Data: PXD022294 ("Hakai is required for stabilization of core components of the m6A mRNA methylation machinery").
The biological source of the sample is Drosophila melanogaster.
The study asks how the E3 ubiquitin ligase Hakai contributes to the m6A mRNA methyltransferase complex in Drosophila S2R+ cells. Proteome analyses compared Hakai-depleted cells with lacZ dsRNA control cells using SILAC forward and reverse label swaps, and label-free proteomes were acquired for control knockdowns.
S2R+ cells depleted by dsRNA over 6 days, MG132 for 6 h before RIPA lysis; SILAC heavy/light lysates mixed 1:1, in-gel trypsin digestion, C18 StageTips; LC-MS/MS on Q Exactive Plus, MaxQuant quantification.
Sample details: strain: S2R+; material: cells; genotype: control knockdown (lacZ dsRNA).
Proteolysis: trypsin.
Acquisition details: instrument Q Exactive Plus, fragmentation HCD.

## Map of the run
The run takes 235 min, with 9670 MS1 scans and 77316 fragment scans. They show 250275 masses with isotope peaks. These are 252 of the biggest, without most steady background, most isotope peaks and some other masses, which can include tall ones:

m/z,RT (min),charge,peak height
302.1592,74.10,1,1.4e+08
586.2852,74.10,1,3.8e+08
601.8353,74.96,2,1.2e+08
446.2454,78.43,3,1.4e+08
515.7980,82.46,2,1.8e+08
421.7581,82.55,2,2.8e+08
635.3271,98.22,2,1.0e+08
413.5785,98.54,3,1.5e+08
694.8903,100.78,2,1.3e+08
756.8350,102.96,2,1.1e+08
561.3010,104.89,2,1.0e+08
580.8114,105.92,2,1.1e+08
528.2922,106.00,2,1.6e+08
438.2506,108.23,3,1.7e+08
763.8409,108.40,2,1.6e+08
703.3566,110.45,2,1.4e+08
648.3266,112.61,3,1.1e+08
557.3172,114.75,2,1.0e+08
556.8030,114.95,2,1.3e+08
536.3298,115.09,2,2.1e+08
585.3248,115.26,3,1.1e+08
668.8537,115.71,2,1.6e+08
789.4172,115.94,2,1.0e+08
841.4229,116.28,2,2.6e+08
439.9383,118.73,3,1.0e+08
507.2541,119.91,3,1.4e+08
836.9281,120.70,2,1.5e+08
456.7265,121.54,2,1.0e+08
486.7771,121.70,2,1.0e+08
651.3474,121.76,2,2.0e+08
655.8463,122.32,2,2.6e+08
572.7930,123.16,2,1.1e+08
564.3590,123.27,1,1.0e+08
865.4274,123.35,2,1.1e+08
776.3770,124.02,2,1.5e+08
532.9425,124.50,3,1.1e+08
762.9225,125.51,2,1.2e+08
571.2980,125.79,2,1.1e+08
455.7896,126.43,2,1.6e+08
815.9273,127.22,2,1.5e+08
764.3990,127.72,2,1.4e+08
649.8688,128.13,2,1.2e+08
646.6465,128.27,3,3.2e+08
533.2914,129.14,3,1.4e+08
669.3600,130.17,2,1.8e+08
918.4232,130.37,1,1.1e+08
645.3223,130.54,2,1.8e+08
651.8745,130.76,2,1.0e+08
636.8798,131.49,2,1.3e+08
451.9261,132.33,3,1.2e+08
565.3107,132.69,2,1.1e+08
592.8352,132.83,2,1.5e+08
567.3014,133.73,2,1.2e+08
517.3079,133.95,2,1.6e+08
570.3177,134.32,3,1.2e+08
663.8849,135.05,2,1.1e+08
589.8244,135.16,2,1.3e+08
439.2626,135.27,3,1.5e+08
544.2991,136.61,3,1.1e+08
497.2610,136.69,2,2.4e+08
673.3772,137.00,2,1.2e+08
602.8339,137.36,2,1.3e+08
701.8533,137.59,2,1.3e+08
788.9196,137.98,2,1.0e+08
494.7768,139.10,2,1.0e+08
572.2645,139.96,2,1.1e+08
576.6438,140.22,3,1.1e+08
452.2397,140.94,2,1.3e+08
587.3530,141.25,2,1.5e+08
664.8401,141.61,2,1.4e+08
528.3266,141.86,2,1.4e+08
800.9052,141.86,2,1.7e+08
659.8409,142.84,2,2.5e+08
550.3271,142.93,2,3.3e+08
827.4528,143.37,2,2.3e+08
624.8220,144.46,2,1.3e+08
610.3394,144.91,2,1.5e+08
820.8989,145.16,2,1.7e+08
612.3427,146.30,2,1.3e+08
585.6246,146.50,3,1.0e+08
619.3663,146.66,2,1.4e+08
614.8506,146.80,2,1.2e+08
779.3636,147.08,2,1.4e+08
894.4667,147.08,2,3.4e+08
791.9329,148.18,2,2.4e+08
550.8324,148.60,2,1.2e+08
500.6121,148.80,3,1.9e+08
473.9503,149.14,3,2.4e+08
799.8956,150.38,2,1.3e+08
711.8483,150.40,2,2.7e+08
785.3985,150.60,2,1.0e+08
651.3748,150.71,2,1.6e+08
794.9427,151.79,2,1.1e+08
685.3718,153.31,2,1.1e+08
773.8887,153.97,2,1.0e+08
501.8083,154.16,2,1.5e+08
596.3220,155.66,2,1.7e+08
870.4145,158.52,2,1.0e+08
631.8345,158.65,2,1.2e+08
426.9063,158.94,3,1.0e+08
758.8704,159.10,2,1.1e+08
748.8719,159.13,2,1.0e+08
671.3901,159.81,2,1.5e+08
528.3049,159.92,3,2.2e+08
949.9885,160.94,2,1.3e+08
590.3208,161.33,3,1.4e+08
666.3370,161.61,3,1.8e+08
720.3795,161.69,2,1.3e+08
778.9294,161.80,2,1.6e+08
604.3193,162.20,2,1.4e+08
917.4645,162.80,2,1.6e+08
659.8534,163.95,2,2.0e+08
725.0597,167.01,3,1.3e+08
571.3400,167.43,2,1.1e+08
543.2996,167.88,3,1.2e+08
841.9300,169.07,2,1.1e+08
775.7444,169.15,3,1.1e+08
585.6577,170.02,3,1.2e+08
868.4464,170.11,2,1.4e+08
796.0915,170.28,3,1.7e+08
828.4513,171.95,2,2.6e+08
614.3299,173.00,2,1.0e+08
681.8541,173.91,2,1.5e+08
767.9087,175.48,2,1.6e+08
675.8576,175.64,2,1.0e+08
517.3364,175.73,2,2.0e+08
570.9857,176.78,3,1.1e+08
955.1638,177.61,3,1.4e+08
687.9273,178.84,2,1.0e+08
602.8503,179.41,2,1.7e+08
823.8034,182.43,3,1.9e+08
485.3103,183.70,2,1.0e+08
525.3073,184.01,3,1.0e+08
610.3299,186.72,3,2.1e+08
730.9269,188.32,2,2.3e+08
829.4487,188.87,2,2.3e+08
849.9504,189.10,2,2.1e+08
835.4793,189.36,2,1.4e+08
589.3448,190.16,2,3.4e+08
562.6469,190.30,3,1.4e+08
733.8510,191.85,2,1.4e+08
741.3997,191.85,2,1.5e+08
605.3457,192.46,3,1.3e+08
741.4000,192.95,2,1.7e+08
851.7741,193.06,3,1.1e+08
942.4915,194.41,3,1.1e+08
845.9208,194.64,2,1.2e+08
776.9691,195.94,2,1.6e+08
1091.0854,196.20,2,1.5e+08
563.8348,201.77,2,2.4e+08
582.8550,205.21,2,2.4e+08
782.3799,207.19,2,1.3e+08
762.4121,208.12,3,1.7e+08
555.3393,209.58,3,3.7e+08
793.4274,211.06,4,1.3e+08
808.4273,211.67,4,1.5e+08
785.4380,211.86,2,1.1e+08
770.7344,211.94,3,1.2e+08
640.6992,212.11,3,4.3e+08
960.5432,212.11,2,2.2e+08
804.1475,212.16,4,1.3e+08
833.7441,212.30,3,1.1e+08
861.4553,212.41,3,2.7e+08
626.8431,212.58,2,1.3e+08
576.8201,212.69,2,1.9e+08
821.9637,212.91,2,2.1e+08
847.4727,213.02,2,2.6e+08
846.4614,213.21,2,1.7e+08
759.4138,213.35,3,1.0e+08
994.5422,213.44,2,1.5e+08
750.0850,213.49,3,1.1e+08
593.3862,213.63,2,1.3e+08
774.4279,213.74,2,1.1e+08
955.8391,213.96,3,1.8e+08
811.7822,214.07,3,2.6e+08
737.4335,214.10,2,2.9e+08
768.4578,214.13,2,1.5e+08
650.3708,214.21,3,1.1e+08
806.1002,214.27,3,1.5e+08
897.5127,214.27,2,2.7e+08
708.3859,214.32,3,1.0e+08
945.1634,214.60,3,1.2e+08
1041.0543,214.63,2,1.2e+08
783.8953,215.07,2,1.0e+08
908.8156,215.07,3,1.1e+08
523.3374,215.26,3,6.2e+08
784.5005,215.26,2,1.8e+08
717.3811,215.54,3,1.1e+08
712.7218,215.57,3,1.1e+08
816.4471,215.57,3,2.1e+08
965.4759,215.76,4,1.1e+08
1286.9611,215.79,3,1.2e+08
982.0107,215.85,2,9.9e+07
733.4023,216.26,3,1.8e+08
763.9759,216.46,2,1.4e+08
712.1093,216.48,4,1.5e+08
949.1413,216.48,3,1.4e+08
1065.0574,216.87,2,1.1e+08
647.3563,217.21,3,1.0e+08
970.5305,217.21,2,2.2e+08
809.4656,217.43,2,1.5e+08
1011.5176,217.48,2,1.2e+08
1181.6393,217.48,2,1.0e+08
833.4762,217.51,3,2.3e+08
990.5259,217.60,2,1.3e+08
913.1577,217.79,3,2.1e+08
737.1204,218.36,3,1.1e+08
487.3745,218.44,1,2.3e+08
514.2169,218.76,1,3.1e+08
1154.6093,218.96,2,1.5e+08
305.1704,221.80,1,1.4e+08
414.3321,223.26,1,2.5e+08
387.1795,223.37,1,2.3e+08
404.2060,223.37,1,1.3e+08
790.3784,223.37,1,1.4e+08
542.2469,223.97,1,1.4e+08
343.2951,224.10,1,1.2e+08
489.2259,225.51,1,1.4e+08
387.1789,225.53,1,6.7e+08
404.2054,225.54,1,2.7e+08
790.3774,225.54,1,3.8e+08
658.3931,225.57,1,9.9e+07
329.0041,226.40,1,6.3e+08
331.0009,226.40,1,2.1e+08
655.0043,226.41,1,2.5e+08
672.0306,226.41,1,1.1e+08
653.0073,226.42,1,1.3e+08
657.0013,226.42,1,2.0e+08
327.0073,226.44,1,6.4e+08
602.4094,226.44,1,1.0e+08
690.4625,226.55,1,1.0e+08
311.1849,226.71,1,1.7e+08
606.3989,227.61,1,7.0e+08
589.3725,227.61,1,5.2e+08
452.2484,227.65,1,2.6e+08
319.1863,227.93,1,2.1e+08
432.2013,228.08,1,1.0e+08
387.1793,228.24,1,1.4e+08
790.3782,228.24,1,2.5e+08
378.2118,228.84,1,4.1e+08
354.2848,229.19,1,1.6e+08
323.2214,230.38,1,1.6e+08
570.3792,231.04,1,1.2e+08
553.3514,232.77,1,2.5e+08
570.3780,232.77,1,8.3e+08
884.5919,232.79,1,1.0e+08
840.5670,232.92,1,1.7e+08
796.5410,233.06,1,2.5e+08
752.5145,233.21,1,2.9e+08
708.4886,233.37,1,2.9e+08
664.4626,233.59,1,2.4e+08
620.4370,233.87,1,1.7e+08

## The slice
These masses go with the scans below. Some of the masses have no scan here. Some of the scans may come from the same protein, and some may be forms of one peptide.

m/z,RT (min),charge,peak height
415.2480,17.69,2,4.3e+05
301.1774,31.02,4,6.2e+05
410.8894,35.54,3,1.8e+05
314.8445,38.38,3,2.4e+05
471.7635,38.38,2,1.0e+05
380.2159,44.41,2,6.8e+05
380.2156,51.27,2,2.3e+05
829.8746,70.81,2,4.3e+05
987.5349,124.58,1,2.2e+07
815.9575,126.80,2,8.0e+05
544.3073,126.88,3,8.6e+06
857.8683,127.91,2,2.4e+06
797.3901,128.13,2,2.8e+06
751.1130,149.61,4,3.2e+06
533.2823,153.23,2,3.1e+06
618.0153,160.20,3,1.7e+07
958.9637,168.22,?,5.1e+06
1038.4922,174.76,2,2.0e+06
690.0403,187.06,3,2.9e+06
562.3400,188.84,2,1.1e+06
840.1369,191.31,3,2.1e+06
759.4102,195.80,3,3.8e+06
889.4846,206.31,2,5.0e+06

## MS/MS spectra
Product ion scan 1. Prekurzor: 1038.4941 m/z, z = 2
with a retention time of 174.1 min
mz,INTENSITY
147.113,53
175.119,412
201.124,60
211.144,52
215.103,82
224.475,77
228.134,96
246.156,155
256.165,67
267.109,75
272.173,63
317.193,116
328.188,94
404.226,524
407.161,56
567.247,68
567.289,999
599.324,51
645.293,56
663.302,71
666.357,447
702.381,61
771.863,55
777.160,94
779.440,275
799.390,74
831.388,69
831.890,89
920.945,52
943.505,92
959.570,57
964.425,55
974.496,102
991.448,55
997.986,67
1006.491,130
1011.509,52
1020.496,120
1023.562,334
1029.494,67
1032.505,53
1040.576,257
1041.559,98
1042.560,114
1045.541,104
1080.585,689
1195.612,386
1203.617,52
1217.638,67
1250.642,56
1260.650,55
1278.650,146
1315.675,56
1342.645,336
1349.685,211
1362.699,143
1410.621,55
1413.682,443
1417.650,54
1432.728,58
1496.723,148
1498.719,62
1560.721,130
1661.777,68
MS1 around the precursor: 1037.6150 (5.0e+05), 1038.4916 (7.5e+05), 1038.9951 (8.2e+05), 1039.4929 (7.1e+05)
Proposed peptide: VDLSTM[Oxidation]AM[Oxidation]DGPFLVYSAAR, confident, 99%
Ions assigned: 175.119 (y1) | 201.124 (internal LS) | 215.103 (b2) | 246.156 (y2) | 317.193 (y3) | 328.188 (b3) | 404.226 (y4) | 407.161 (internal STM[Oxidation]A) | 567.289 (y5) | 645.293 (b6-H2O) | 663.302 (b6) | 666.357 (y6) | 771.863 (y14-H2O++) | 779.440 (y7) | 799.390 (y15-CH4SO++) | 831.388 (y15++) | 831.890 (y15++ M+1) | 1006.491 (prec-CH4SO++) | 1023.562 (y9) | 1029.494 (prec-H2O++) | 1080.585 (y10) | 1195.612 (y11) | 1278.650 (y12-CH4SO) | 1342.645 (y12) | 1349.685 (y13-CH4SO) | 1410.621 (b13) | 1413.682 (y13) | 1496.723 (y14-CH4SO) | 1560.721 (y14) | 1661.777 (y15)

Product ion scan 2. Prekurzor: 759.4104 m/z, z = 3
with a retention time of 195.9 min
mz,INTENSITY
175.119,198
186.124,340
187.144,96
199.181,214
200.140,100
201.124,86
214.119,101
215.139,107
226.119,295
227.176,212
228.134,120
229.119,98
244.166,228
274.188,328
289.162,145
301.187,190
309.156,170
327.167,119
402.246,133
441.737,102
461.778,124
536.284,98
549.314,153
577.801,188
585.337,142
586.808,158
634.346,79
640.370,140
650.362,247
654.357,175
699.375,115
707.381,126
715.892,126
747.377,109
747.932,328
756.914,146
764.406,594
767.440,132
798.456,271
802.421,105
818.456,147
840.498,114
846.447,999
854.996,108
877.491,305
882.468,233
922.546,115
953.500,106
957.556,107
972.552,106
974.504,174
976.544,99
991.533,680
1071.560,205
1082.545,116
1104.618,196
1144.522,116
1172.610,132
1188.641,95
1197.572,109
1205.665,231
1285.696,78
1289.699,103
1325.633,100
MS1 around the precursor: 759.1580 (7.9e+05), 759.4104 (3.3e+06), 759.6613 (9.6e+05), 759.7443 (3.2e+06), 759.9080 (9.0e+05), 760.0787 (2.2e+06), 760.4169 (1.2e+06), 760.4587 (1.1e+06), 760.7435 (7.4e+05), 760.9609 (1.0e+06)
Proposed peptide: LNDRVTFPQTLNLNTFINR, confident, 99%
Ions assigned: 175.119 (y1) | 187.144 (internal TL-CO) | 200.140 (a2) | 201.124 (internal VT) | 215.139 (internal TL) | 226.119 (internal PQ) | 228.134 (b2) | 289.162 (y2) | 309.156 (internal PQT-H2O) | 327.167 (internal PQT) | 402.246 (y3) | 536.284 (b9++) | 549.314 (y4) | 577.801 (b10-H2O++) | 586.808 (b10++) | 634.346 (b11-H2O++) | 650.362 (y5) | 699.375 (b6) | 707.381 (y12-NH3++) | 715.892 (y12++) | 747.377 (y6-NH3) | 756.914 (b13++) | 764.406 (y6) | 818.456 (a7) | 846.447 (b7) | 877.491 (y7) | 974.504 (y8-NH3) | 991.533 (y8) | 1071.560 (b9) | 1104.618 (y9) | 1172.610 (b10) | 1188.641 (y10-NH3) | 1205.665 (y10) | 1285.696 (b11)

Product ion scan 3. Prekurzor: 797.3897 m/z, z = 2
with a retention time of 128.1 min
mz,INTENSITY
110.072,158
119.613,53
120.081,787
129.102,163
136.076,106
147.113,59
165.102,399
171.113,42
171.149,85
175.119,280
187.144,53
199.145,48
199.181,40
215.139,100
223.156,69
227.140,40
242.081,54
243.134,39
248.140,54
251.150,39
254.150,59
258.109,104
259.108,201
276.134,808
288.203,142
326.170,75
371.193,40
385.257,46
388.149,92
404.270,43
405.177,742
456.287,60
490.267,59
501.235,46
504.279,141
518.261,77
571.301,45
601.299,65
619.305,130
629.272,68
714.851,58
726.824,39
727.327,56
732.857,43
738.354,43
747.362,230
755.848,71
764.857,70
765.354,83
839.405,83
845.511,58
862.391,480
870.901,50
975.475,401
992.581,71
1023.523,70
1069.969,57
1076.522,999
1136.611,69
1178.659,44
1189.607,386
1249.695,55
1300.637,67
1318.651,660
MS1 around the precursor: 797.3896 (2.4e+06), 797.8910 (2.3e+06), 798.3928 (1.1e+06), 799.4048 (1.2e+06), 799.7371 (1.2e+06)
Proposed peptide: FQEITLDQDSEIR, confident, 99%
Ions assigned: 120.081 (Imm-F) | 175.119 (y1) | 187.144 (internal IT-CO) | 215.139 (internal IT) | 243.134 (internal EI) | 248.140 (a2) | 258.109 (internal QE) | 259.108 (b2-NH3) | 276.134 (b2) | 288.203 (y2) | 371.193 (internal QEI) | 388.149 (b3-NH3) | 405.177 (b3) | 490.267 (a4) | 501.235 (b4-NH3) | 504.279 (y4) | 518.261 (b4) | 601.299 (b5-H2O) | 619.305 (b5) | 714.851 (y12-H2O++) | 747.362 (y6) | 862.391 (y7) | 975.475 (b8) | 1076.522 (y9) | 1189.607 (y10) | 1300.637 (y11-H2O) | 1318.651 (y11)

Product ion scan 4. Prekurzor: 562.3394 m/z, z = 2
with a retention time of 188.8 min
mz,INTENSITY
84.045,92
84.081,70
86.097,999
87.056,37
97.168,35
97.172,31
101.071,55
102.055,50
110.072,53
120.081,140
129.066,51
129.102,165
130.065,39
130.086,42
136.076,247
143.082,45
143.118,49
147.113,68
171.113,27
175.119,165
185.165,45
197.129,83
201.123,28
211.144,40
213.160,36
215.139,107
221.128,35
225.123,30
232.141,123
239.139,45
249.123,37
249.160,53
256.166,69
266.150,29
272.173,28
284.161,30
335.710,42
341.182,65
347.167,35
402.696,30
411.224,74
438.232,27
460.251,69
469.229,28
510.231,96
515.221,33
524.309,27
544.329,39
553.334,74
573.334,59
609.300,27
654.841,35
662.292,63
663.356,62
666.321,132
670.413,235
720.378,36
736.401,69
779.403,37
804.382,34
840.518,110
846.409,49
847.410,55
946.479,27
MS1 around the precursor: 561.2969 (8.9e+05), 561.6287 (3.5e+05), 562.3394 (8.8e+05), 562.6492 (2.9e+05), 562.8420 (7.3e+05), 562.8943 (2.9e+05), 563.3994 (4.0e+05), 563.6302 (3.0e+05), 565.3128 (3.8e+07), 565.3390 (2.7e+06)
Proposed peptide: no reliable match
A peptide near this m/z would explain some peaks: QRDDFIAVYLLDGR [z=3] - 175.119 (y1) | 232.141 (y2) | 347.167 (y3) | 460.251 (y4) | 515.221 (b4) | 573.334 (y5) | 662.292 (b5) | 736.401 (y6) | 846.409 (b7)

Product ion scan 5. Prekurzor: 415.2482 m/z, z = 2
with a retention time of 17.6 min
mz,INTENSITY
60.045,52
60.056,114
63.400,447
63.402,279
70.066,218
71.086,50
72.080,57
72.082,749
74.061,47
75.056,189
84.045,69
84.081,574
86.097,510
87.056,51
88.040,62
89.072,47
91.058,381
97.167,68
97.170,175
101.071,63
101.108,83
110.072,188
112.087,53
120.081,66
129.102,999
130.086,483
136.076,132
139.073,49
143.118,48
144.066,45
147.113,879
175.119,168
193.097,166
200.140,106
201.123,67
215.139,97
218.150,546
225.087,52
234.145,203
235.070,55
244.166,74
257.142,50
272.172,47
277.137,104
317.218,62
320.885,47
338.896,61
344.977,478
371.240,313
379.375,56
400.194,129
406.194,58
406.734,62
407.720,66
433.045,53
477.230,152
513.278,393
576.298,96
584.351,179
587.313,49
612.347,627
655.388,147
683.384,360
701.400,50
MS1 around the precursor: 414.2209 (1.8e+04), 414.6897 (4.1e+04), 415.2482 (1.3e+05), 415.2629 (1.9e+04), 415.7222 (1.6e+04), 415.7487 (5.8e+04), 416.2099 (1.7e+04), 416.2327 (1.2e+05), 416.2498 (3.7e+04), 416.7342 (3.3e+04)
Proposed peptide: RNELVAK, fairly confident, 85%
Ions assigned: 72.082 (Imm-V) | 84.045 (Imm-E-H2O) | 84.081 (Imm-K-NH3) | 86.097 (Imm-L/I) | 87.056 (Imm-N) | 101.108 (Imm-K) | 112.087 (Imm-R-NH3) | 129.102 (y1-H2O) | 130.086 (y1-NH3) | 147.113 (y1) | 200.140 (y2-H2O) | 201.123 (y2-NH3) | 218.150 (y2) | 257.142 (b4++) | 317.218 (y3) | 400.194 (b3) | 406.734 (prec-NH3++) | 513.278 (b4) | 584.351 (a5) | 612.347 (b5) | 655.388 (a6) | 683.384 (b6)

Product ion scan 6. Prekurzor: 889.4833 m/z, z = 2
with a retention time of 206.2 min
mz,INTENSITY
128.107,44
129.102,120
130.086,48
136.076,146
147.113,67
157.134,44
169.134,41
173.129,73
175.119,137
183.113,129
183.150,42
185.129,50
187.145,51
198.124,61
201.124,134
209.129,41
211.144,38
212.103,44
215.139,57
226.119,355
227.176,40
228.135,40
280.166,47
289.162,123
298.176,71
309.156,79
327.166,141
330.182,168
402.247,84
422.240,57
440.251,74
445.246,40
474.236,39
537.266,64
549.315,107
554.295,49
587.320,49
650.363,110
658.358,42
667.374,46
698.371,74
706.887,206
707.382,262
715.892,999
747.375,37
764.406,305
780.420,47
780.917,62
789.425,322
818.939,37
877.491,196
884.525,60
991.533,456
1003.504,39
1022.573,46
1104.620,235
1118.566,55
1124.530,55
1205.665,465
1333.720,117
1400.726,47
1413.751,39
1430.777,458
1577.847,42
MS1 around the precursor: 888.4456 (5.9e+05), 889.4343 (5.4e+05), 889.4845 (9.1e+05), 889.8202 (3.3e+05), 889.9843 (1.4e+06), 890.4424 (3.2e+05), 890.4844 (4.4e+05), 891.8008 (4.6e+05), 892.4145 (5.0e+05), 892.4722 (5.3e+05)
Relative to scan 2, this peptide measures about 498.26 Da lighter. Shared peaks include that scan's y4, y5, y6, y7, y8, y9, y10 and y12++. Moved by the same mass: that scan's b6 to 201.124 (b2 here).
Proposed peptide: VTFPQTLNLNTFINR, confident, 99%
Ions assigned: 173.129 (a2) | 175.119 (y1) | 183.113 (b2-H2O) | 187.145 (internal TL-CO) | 198.124 (internal PQ-CO) | 201.124 (b2) | 215.139 (internal TL) | 226.119 (internal PQ) | 228.135 (internal LN) | 289.162 (y2) | 309.156 (internal PQT-H2O) | 327.166 (internal PQT) | 330.182 (b3-H2O) | 402.247 (y3) | 440.251 (internal PQTL) | 445.246 (b4) | 474.236 (internal TFPQ) | 549.315 (y4) | 554.295 (internal PQTLN) | 650.363 (y5) | 658.358 (y11-H2O++) | 667.374 (internal PQTLNL) | 706.887 (y12-H2O++) | 707.382 (y12-NH3++) | 715.892 (y12++) | 747.375 (y6-NH3) | 764.406 (y6) | 780.420 (y13-H2O++) | 780.917 (y13-NH3++) | 789.425 (y13++) | 877.491 (y7) | 991.533 (y8) | 1104.620 (y9) | 1205.665 (y10) | 1333.720 (y11) | 1413.751 (y12-NH3) | 1430.777 (y12) | 1577.847 (y13)

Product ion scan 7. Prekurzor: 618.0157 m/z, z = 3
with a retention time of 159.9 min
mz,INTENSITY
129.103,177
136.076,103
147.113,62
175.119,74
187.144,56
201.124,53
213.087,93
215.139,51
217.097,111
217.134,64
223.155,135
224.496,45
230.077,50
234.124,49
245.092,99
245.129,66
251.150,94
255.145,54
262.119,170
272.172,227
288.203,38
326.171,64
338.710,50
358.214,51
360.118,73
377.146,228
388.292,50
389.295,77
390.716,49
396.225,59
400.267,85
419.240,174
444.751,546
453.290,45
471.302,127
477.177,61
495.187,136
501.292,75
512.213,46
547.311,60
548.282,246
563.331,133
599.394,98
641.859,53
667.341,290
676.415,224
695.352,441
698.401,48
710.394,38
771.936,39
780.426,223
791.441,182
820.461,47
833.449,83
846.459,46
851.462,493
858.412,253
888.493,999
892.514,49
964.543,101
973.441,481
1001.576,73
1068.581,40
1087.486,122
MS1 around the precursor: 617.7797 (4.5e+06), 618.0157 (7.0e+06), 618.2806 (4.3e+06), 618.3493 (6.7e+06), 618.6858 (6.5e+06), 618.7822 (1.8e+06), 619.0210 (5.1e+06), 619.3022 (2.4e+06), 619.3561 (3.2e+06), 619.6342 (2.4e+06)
Proposed peptide: HITVTDLALPDLYKPR, confident, 99%
Ions assigned: 136.076 (Imm-Y) | 175.119 (y1) | 187.144 (internal IT-CO) | 201.124 (internal TV) | 213.087 (internal PD) | 215.139 (internal IT) | 217.134 (b4-H2O++) | 223.155 (a2) | 251.150 (b2) | 255.145 (y2-NH3) | 272.172 (y2) | 326.171 (internal LPD) | 338.710 (y5++) | 390.716 (b7++) | 396.225 (y6++) | 400.267 (y3) | 444.751 (y7++) | 501.292 (y8++) | 563.331 (y4) | 641.859 (y11-H2O++) | 667.341 (b6) | 676.415 (y5) | 780.426 (b7) | 791.441 (y6) | 833.449 (b8-H2O) | 851.462 (b8) | 888.493 (y7) | 964.543 (b9) | 1001.576 (y8)

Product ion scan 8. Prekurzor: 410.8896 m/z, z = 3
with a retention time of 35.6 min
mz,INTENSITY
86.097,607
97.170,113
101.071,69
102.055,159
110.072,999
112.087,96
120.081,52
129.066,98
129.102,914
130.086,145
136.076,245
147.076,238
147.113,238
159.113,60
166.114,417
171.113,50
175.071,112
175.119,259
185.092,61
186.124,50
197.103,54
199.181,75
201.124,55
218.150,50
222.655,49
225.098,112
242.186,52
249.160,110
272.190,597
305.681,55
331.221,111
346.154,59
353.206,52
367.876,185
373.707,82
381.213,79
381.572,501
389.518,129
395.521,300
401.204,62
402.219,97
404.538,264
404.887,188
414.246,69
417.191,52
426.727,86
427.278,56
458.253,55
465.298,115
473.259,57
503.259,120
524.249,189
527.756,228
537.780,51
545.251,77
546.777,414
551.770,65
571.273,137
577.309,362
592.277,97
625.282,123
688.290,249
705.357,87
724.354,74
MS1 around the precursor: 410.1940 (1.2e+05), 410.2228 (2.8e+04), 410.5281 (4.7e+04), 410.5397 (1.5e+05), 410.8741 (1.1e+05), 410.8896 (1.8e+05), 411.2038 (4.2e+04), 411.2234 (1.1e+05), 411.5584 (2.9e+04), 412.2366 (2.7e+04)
Proposed peptide: EREASDVLRR, fairly confident, 95%
Ions assigned: 86.097 (Imm-L/I) | 102.055 (a1) | 112.087 (Imm-R-NH3) | 166.114 (y2++) | 175.119 (y1) | 222.655 (y3++) | 272.190 (y4++) | 331.221 (y2) | 367.876 (y9+++) | 404.887 (prec-H2O+++) | 427.278 (y3-NH3) | 473.259 (y8++) | 688.290 (b6)

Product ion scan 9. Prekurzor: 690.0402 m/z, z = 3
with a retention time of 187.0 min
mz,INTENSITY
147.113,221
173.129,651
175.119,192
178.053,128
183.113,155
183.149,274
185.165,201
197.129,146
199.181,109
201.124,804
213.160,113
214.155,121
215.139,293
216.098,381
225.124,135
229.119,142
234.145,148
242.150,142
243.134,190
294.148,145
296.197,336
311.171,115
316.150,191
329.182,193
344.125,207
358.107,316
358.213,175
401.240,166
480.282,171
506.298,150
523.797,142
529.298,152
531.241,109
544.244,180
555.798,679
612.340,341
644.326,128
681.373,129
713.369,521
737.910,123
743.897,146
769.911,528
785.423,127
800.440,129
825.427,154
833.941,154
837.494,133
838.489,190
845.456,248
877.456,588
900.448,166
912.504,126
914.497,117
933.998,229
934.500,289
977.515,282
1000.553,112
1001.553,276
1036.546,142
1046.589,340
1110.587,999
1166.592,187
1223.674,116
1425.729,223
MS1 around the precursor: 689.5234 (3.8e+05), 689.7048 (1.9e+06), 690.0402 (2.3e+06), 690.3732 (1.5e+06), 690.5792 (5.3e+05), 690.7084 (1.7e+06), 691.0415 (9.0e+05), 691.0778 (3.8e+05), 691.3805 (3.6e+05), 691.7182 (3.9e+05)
Proposed peptide: LSLSQISDIPIDKLSYM[Oxidation]K as its M+1 isotope, confident, 99%
Ions assigned: 147.113 (y1) | 173.129 (a2) | 183.113 (b2-H2O) | 201.124 (b2) | 214.155 (internal QI-CO) | 216.098 (internal SQ) | 229.119 (internal DI) | 242.150 (internal QI) | 294.148 (y2) | 296.197 (b3-H2O) | 311.171 (internal LSQ-H2O) | 316.150 (internal ISD) | 329.182 (internal LSQ) | 401.240 (b4) | 523.797 (y9-CH4SO++) | 529.298 (b5) | 544.244 (y4) | 555.798 (y9++) | 612.340 (y10++) | 681.373 (y12-CH4SO++) | 713.369 (y12++) | 737.910 (y13-CH4SO++) | 769.911 (y13++) | 785.423 (y6) | 825.427 (y14-NH3++) | 833.941 (y14++) | 845.456 (y15-CH4SO++) | 877.456 (y15++) | 900.448 (y7) | 933.998 (y16++) | 934.500 (y16++ M+1) | 977.515 (y17++) | 1046.589 (y9-CH4SO) | 1110.587 (y9) | 1223.674 (y10) | 1425.729 (y12)

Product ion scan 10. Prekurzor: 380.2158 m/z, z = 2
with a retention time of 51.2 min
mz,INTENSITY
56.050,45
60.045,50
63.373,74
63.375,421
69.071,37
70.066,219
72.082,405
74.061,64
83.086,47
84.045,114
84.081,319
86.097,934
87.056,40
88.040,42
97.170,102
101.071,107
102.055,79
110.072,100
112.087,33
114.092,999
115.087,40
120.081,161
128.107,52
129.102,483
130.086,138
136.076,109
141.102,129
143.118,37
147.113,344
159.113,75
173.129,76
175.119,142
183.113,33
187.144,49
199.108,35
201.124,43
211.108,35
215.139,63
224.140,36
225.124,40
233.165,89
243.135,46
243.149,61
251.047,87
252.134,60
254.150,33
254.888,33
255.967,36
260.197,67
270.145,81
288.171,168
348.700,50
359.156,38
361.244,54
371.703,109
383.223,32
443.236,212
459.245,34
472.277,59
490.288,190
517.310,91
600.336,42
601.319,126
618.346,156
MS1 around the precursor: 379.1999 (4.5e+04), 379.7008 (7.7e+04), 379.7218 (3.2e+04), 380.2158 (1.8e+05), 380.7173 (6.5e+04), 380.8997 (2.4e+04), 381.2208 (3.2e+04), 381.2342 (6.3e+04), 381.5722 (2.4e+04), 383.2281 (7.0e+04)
Proposed peptide: TPAETIK, leaning, 70%
Ions assigned: 70.066 (Imm-P) | 74.061 (a1) | 84.045 (Imm-E-H2O) | 84.081 (Imm-K-NH3) | 86.097 (Imm-L/I) | 102.055 (Imm-E) | 129.102 (y1-H2O) | 130.086 (y1-NH3) | 147.113 (y1) | 199.108 (b2) | 252.134 (b3-H2O) | 260.197 (y2) | 270.145 (b3) | 361.244 (y3) | 371.703 (prec-NH3++) | 472.277 (y4-H2O) | 490.288 (y4)

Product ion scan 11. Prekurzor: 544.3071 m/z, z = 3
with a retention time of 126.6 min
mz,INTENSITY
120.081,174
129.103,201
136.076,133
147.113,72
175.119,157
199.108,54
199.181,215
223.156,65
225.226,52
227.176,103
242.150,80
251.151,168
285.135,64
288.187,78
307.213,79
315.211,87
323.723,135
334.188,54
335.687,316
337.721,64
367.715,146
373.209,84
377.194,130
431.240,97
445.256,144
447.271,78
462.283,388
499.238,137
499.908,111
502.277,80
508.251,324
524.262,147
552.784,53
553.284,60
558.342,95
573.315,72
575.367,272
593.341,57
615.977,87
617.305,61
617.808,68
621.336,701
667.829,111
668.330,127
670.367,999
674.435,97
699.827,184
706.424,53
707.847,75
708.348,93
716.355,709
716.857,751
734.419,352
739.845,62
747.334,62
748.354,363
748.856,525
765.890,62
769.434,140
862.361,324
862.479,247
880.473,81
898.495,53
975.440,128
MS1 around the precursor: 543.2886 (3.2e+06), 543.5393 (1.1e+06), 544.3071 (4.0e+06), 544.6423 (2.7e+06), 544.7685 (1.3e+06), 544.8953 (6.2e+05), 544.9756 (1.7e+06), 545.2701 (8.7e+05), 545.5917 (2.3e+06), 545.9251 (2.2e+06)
Proposed peptide: HIEQLIQVPAAHFK, confident, 99%
Ions assigned: 120.081 (Imm-F) | 129.103 (y1-H2O) | 147.113 (y1) | 223.156 (a2) | 251.151 (b2) | 335.687 (y6++) | 367.715 (b6++) | 377.194 (internal PAAH) | 431.240 (y3) | 502.277 (y4) | 508.251 (b4) | 524.262 (internal PAAHF) | 573.315 (y5) | 593.341 (a5) | 621.336 (b5) | 670.367 (y6) | 706.424 (a6) | 734.419 (b6) | 769.434 (y7) | 862.479 (b7) | 880.473 (y8-NH3)

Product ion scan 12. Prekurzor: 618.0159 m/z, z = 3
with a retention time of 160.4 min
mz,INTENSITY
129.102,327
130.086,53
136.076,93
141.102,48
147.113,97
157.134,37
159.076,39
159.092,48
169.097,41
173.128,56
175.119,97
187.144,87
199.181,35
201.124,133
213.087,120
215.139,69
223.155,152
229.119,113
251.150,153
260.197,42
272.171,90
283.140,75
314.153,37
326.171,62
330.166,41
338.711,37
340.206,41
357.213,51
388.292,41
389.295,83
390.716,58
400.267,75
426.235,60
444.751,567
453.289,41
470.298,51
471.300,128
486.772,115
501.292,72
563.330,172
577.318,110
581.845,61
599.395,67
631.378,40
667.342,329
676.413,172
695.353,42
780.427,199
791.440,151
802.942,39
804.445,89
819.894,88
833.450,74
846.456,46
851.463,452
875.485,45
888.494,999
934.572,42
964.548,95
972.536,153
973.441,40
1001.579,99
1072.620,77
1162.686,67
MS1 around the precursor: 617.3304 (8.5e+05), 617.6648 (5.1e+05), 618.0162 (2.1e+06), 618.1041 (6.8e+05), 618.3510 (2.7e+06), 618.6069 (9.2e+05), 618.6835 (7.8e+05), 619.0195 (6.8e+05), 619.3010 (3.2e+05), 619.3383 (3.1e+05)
The same precursor as scan 7 and at about the same time. Recurring here: that scan's y4, y5, y5++, y6, y7, y7++, y8 and y8++.
Proposed peptide: HITVTDLALPDLYKPR, confident, 99%
Ions assigned: 136.076 (Imm-Y) | 173.128 (internal TV-CO) | 175.119 (y1) | 187.144 (internal IT-CO) | 201.124 (internal TV) | 213.087 (internal PD) | 215.139 (internal IT) | 223.155 (a2) | 229.119 (internal DL) | 251.150 (b2) | 272.171 (y2) | 326.171 (internal LPD) | 330.166 (internal TDL) | 338.711 (y5++) | 390.716 (b7++) | 400.267 (y3) | 426.235 (b8++) | 444.751 (y7++) | 501.292 (y8++) | 563.330 (y4) | 667.342 (b6) | 676.413 (y5) | 780.427 (b7) | 791.440 (y6) | 833.450 (b8-H2O) | 851.463 (b8) | 888.494 (y7) | 964.548 (b9) | 1001.579 (y8) | 1072.620 (y9)

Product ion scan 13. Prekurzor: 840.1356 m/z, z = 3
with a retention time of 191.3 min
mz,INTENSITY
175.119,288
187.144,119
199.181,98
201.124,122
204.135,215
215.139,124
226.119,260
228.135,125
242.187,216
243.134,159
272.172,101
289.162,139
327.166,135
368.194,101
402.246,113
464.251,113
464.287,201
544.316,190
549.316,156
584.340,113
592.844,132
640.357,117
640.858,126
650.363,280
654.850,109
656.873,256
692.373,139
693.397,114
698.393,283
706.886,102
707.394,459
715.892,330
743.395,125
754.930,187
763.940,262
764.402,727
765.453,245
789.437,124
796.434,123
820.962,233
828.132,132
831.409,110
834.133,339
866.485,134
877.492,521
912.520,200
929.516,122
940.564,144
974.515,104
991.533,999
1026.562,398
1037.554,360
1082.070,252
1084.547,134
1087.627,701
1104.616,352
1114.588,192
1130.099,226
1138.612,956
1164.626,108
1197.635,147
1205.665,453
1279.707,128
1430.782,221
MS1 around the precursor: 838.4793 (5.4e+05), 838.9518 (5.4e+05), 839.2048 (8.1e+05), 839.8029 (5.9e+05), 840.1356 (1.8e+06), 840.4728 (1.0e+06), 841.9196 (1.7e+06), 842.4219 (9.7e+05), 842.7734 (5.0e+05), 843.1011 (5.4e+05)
Proposed peptide: IKLNDRVTFPQTLNLNTFINR as its M+1 isotope, confident, 99%
Ions assigned: 175.119 (y1) | 187.144 (internal TL-CO) | 201.124 (internal VT) | 215.139 (internal TL) | 226.119 (internal PQ) | 228.135 (internal LN) | 242.187 (b2) | 289.162 (y2) | 327.166 (internal PQT) | 402.246 (y3) | 544.316 (b9++) | 549.316 (y4) | 584.340 (b5) | 592.844 (b10++) | 650.363 (y5) | 656.873 (b11++) | 698.393 (b12-H2O++) | 706.886 (y12-H2O++) | 707.394 (b12++) | 715.892 (y12++) | 754.930 (b13-H2O++) | 763.940 (b13++) | 764.402 (y6) | 820.962 (b14++) | 834.133 (prec-NH3+++) | 877.492 (y7) | 940.564 (b8) | 974.515 (y8-NH3) | 991.533 (y8) | 1082.070 (y18++) | 1087.627 (b9) | 1104.616 (y9) | 1130.099 (y19-NH3++) | 1138.612 (y19++) | 1205.665 (y10) | 1430.782 (y12)

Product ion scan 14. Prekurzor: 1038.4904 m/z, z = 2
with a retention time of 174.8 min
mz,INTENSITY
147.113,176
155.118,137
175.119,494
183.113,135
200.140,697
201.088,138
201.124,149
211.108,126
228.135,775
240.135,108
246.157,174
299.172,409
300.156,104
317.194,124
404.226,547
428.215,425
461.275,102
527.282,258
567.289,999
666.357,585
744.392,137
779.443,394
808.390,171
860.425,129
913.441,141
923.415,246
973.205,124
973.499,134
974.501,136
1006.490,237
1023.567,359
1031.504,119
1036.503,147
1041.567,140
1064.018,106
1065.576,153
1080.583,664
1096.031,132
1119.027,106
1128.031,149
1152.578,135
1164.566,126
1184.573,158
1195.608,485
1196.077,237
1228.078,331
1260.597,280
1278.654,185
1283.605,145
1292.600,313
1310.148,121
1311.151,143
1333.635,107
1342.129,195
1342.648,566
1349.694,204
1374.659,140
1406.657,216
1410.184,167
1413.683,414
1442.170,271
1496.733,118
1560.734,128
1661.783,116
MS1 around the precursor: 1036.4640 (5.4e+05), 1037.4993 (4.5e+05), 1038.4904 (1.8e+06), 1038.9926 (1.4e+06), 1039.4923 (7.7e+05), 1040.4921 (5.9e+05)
Same precursor as scan 1. Recurring here: scan 1's y7, y9, y10, y11, y12, y13, y14 and y15.
Proposed peptide: VDLSTM[Oxidation]AM[Oxidation]DGPFLVYSAAR, confident, 99%
Ions assigned: 175.119 (y1) | 246.157 (y2) | 317.194 (y3) | 404.226 (y4) | 567.289 (y5) | 666.357 (y6) | 779.443 (y7) | 1006.490 (prec-CH4SO++) | 1023.567 (y9) | 1080.583 (y10) | 1195.608 (y11) | 1278.654 (y12-CH4SO) | 1342.648 (y12) | 1349.694 (y13-CH4SO) | 1413.683 (y13) | 1560.734 (y14) | 1661.783 (y15)

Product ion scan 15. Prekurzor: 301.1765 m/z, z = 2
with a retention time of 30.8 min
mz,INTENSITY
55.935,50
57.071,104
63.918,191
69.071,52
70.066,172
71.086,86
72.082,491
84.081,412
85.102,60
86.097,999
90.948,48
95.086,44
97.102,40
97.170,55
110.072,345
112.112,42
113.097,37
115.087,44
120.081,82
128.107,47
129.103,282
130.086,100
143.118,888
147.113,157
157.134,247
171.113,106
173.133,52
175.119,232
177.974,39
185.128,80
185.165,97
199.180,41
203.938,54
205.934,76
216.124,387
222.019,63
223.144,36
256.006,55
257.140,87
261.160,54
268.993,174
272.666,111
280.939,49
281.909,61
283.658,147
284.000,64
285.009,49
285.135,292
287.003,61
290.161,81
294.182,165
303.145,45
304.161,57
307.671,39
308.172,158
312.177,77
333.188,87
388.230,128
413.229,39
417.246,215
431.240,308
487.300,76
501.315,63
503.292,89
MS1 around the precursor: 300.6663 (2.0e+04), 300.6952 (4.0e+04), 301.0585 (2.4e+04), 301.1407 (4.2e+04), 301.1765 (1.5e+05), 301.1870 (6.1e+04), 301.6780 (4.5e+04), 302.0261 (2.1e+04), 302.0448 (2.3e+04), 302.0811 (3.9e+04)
Proposed peptide: no reliable match

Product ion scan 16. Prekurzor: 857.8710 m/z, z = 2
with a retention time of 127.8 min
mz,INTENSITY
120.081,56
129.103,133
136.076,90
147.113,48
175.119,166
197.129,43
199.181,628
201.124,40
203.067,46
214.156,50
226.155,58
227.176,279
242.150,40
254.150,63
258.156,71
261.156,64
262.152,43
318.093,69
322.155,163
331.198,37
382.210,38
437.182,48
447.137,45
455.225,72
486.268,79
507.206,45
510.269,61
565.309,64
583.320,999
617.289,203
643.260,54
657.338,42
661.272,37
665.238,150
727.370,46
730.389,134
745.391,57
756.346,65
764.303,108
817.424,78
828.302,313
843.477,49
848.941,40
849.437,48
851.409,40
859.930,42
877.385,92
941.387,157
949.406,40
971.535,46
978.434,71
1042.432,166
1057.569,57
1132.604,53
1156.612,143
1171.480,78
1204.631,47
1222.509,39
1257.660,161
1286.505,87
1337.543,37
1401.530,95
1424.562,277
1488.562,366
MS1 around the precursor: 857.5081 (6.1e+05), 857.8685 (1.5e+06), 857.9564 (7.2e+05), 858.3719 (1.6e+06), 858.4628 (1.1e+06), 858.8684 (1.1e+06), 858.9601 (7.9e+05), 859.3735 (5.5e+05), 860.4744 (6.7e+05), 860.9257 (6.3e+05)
Proposed peptide: ILSDDETLYC[Nethylmaleimide]DM[Oxidation]R, confident, 99%
Ions assigned: 136.076 (Imm-Y) | 175.119 (y1) | 199.181 (a2) | 227.176 (b2) | 258.156 (y2-CH4SO) | 318.093 (internal SDD) | 322.155 (y2) | 437.182 (y3) | 447.137 (internal SDDE) | 665.238 (y4) | 756.346 (b7-H2O) | 764.303 (y5-CH4SO) | 828.302 (y5) | 877.385 (y6-CH4SO) | 941.387 (y6) | 978.434 (y7-CH4SO) | 1042.432 (y7) | 1171.480 (y8) | 1222.509 (y9-CH4SO) | 1286.505 (y9) | 1401.530 (y10) | 1424.562 (y11-CH4SO) | 1488.562 (y11)

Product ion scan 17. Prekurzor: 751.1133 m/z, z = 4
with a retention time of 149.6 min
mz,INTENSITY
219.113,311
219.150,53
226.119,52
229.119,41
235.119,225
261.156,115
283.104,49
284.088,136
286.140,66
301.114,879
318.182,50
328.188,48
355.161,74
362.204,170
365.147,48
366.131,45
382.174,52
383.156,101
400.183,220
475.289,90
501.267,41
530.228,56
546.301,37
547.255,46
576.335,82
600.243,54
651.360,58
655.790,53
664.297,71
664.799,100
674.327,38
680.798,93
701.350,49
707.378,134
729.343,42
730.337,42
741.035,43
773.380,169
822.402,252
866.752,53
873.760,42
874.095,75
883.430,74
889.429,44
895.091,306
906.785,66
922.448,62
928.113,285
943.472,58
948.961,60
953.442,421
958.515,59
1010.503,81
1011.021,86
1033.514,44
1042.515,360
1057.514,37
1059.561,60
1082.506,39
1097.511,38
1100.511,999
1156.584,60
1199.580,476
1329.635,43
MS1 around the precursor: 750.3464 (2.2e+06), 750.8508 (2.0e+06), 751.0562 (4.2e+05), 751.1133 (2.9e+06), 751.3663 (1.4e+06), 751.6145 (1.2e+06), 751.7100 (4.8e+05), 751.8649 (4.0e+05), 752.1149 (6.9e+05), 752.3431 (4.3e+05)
Proposed peptide: AFVSYDPHPTPEALQHLQNM[Oxidation]ANTQFK as its M+1 isotope, leaning, 65%; else AFVSYDPHPTPEALQH[Oxidation]LQNMANTQFK as its M+1 isotope, doubtful, 5%
Too few site-determining ions to place the modification firmly.
Ions assigned, taking the likeliest candidate: 219.113 (b2) | 318.182 (b3) | 366.131 (internal SYD) | 674.327 (y11++) | 729.343 (y12-H2O++) | 741.035 (y19+++) | 773.380 (y20+++) | 895.091 (y23+++) | 928.113 (y24+++) | 943.472 (y16++) | 1033.514 (y18-H2O++) | 1042.515 (y18++) | 1097.511 (y9) | 1329.635 (y11-H2O)

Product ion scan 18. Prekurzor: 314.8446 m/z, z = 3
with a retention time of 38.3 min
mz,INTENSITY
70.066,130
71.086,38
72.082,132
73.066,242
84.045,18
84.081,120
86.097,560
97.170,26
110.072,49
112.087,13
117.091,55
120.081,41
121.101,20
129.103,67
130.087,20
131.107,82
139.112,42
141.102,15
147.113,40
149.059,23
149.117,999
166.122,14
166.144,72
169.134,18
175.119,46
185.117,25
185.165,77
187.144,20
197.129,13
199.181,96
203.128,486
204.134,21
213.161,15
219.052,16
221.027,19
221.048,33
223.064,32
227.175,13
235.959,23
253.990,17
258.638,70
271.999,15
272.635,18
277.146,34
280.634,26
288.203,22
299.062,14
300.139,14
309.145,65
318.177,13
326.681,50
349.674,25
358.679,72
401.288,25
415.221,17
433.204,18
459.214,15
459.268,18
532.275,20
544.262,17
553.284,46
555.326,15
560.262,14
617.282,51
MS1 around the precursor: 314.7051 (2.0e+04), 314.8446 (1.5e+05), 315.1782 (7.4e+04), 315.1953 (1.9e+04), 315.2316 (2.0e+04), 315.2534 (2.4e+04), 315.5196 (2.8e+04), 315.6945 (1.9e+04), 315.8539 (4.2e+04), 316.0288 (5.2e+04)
Proposed peptide: LLVGTHM[Oxidation]R, confident, 99%
Ions assigned: 72.082 (Imm-V) | 86.097 (Imm-L/I) | 110.072 (Imm-H) | 112.087 (Imm-R-NH3) | 175.119 (y1) | 199.181 (a2) | 227.175 (b2) | 277.146 (y5-CH4SO++) | 280.634 (y4++) | 300.139 (y5-H2O++) | 309.145 (y5++) | 326.681 (y6-CH4SO++) | 349.674 (y6-H2O++) | 358.679 (y6++) | 415.221 (y7++) | 459.214 (y3) | 553.284 (y5-CH4SO) | 560.262 (y4) | 617.282 (y5)

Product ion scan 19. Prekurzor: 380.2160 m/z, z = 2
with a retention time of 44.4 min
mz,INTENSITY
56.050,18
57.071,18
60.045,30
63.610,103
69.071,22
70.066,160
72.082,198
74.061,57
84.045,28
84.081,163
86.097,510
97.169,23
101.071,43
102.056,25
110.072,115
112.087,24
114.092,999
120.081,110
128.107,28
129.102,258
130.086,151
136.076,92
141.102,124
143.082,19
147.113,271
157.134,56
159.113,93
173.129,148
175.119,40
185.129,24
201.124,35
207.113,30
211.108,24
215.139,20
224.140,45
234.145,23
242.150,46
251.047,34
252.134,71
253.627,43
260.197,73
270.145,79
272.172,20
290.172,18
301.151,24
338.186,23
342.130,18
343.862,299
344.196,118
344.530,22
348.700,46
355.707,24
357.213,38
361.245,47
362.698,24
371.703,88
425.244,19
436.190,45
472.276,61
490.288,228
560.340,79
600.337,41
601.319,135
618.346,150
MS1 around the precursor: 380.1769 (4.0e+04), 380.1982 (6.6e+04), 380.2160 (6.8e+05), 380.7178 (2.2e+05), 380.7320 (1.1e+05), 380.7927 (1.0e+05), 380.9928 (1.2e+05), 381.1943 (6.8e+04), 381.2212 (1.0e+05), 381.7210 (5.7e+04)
Proposed peptide: TPAETIK, tentative, 45%
Ions assigned: 70.066 (Imm-P) | 74.061 (a1) | 84.045 (Imm-E-H2O) | 84.081 (Imm-K-NH3) | 86.097 (Imm-L/I) | 102.056 (Imm-E) | 129.102 (y1-H2O) | 130.086 (y1-NH3) | 147.113 (y1) | 242.150 (a3) | 252.134 (b3-H2O) | 260.197 (y2) | 270.145 (b3) | 361.245 (y3) | 371.703 (prec-NH3++) | 472.276 (y4-H2O) | 490.288 (y4)

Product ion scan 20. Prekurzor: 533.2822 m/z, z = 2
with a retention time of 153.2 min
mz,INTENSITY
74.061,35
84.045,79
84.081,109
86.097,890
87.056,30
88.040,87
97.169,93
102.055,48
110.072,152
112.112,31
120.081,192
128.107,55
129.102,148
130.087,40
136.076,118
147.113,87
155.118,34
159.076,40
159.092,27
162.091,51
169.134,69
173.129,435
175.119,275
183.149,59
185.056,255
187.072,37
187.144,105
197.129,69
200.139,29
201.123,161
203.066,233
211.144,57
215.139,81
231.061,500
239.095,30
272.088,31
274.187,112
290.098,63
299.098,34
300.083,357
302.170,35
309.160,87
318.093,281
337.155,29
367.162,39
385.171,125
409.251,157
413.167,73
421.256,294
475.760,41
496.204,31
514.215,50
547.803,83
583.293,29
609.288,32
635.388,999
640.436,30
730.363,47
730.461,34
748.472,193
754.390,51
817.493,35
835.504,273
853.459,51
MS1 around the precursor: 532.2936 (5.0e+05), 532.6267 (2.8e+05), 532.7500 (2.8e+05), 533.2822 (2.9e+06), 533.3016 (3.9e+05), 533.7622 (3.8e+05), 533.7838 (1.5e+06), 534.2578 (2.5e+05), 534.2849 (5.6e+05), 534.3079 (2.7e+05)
Proposed peptide: DDSLTLFVR, confident, 99%
Ions assigned: 74.061 (Imm-T) | 86.097 (Imm-L/I) | 88.040 (a1) | 120.081 (Imm-F) | 173.129 (internal SL-CO) | 175.119 (y1) | 187.144 (internal LT-CO) | 197.129 (internal LT-H2O) | 201.123 (internal SL) | 203.066 (a2) | 215.139 (internal LT) | 231.061 (b2) | 274.187 (y2) | 290.098 (a3) | 300.083 (b3-H2O) | 302.170 (internal SLT) | 318.093 (b3) | 409.251 (y7-H2O++) | 413.167 (b4-H2O) | 421.256 (y3) | 514.215 (b5-H2O) | 635.388 (y5) | 730.461 (y6-H2O) | 748.472 (y6) | 817.493 (y7-H2O) | 835.504 (y7)

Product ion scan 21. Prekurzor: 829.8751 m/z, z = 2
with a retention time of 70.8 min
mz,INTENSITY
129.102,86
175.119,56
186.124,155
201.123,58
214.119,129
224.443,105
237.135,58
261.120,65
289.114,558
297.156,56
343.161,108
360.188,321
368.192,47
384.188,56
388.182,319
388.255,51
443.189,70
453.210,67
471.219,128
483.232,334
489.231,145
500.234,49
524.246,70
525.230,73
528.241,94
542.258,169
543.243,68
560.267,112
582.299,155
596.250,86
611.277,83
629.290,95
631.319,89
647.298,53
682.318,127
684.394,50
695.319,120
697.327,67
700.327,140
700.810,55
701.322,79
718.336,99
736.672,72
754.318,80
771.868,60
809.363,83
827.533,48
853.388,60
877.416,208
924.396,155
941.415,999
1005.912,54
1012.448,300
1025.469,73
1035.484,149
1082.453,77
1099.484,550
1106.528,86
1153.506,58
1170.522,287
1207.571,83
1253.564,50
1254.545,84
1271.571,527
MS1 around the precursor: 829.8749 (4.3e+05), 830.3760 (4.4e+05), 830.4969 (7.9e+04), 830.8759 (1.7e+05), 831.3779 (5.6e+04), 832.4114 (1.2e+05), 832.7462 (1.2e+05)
Proposed peptide: SSNVTASAPM[Oxidation]DVHVNN, confident, 99%
Ions assigned: 186.124 (internal NV-CO) | 201.123 (internal VT) | 214.119 (internal NV) | 237.135 (internal VH) | 261.120 (a3) | 289.114 (b3) | 360.188 (a4) | 388.182 (b4) | 483.232 (y4) | 489.231 (b5) | 542.258 (b6-H2O) | 543.243 (b6-NH3) | 560.267 (b6) | 582.299 (y5) | 596.250 (internal PM[Oxidation]DVH) | 629.290 (b7-H2O) | 647.298 (b7) | 695.319 (internal PM[Oxidation]DVHV) | 697.327 (y6) | 700.327 (b8-H2O) | 718.336 (b8) | 877.416 (y8-CH4SO) | 924.396 (y8-NH3) | 941.415 (y8) | 1012.448 (y9) | 1035.484 (y10-CH4SO) | 1082.453 (y10-NH3) | 1099.484 (y10) | 1106.528 (y11-CH4SO) | 1170.522 (y11) | 1207.571 (y12-CH4SO) | 1253.564 (y12-H2O) | 1254.545 (y12-NH3) | 1271.571 (y12)

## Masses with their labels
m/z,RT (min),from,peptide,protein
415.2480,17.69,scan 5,RNELVAK,Usp47
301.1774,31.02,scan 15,no label,-
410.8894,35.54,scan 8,EREASDVLRR,Usp47
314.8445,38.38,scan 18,LLVGTHM[Oxidation]R,Usp47
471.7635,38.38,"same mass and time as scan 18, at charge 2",LLVGTHM[Oxidation]R,Usp47
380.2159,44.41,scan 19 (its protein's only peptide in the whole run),TPAETIK (only a guess),"IP07508p (Q8INV0), if the peptide is right (rests on one peptide)"
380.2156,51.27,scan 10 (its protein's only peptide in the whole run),TPAETIK (uncertain),"IP07508p (Q8INV0), if the peptide is right (rests on one peptide)"
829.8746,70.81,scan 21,SSNVTASAPM[Oxidation]DVHVNN,Usp47
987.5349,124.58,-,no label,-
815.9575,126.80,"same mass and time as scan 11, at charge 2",HIEQLIQVPAAHFK,Usp47
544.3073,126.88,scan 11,HIEQLIQVPAAHFK,Usp47
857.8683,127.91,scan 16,ILSDDETLYC[Nethylmaleimide]DM[Oxidation]R,Usp47
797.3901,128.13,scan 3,FQEITLDQDSEIR,Usp47
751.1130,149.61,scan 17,AFVSYDPHPTPEALQHLQNM[Oxidation]ANTQFK as its M+1 isotope (uncertain),"Usp47, if the peptide is right"
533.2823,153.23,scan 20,DDSLTLFVR,Usp47
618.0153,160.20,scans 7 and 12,HITVTDLALPDLYKPR,Usp47
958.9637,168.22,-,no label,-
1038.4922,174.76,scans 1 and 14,VDLSTM[Oxidation]AM[Oxidation]DGPFLVYSAAR,Usp47
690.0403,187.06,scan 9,LSLSQISDIPIDKLSYM[Oxidation]K as its M+1 isotope,Usp47
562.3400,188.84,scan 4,no label,-
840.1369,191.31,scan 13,IKLNDRVTFPQTLNLNTFINR as its M+1 isotope,Usp47
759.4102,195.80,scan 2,LNDRVTFPQTLNLNTFINR,Usp47
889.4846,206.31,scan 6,VTFPQTLNLNTFINR,Usp47

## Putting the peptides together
- Scans 1, 2, 3, 5, 6, 7, 8, 9, 11, 12, 13, 14, 16, 18, 20 and 21: 14 peptides of Ubiquitin carboxyl-terminal hydrolase 47 (Usp47, Q24574). These scans cover residues 609-629, 783-789, 818-833, 942-970, 1220-1227, 1234-1247, 1358-1370, 1392-1400, 1412-1442 and 1541-1556 of its 1556 residues. Scan 17 may belong here too.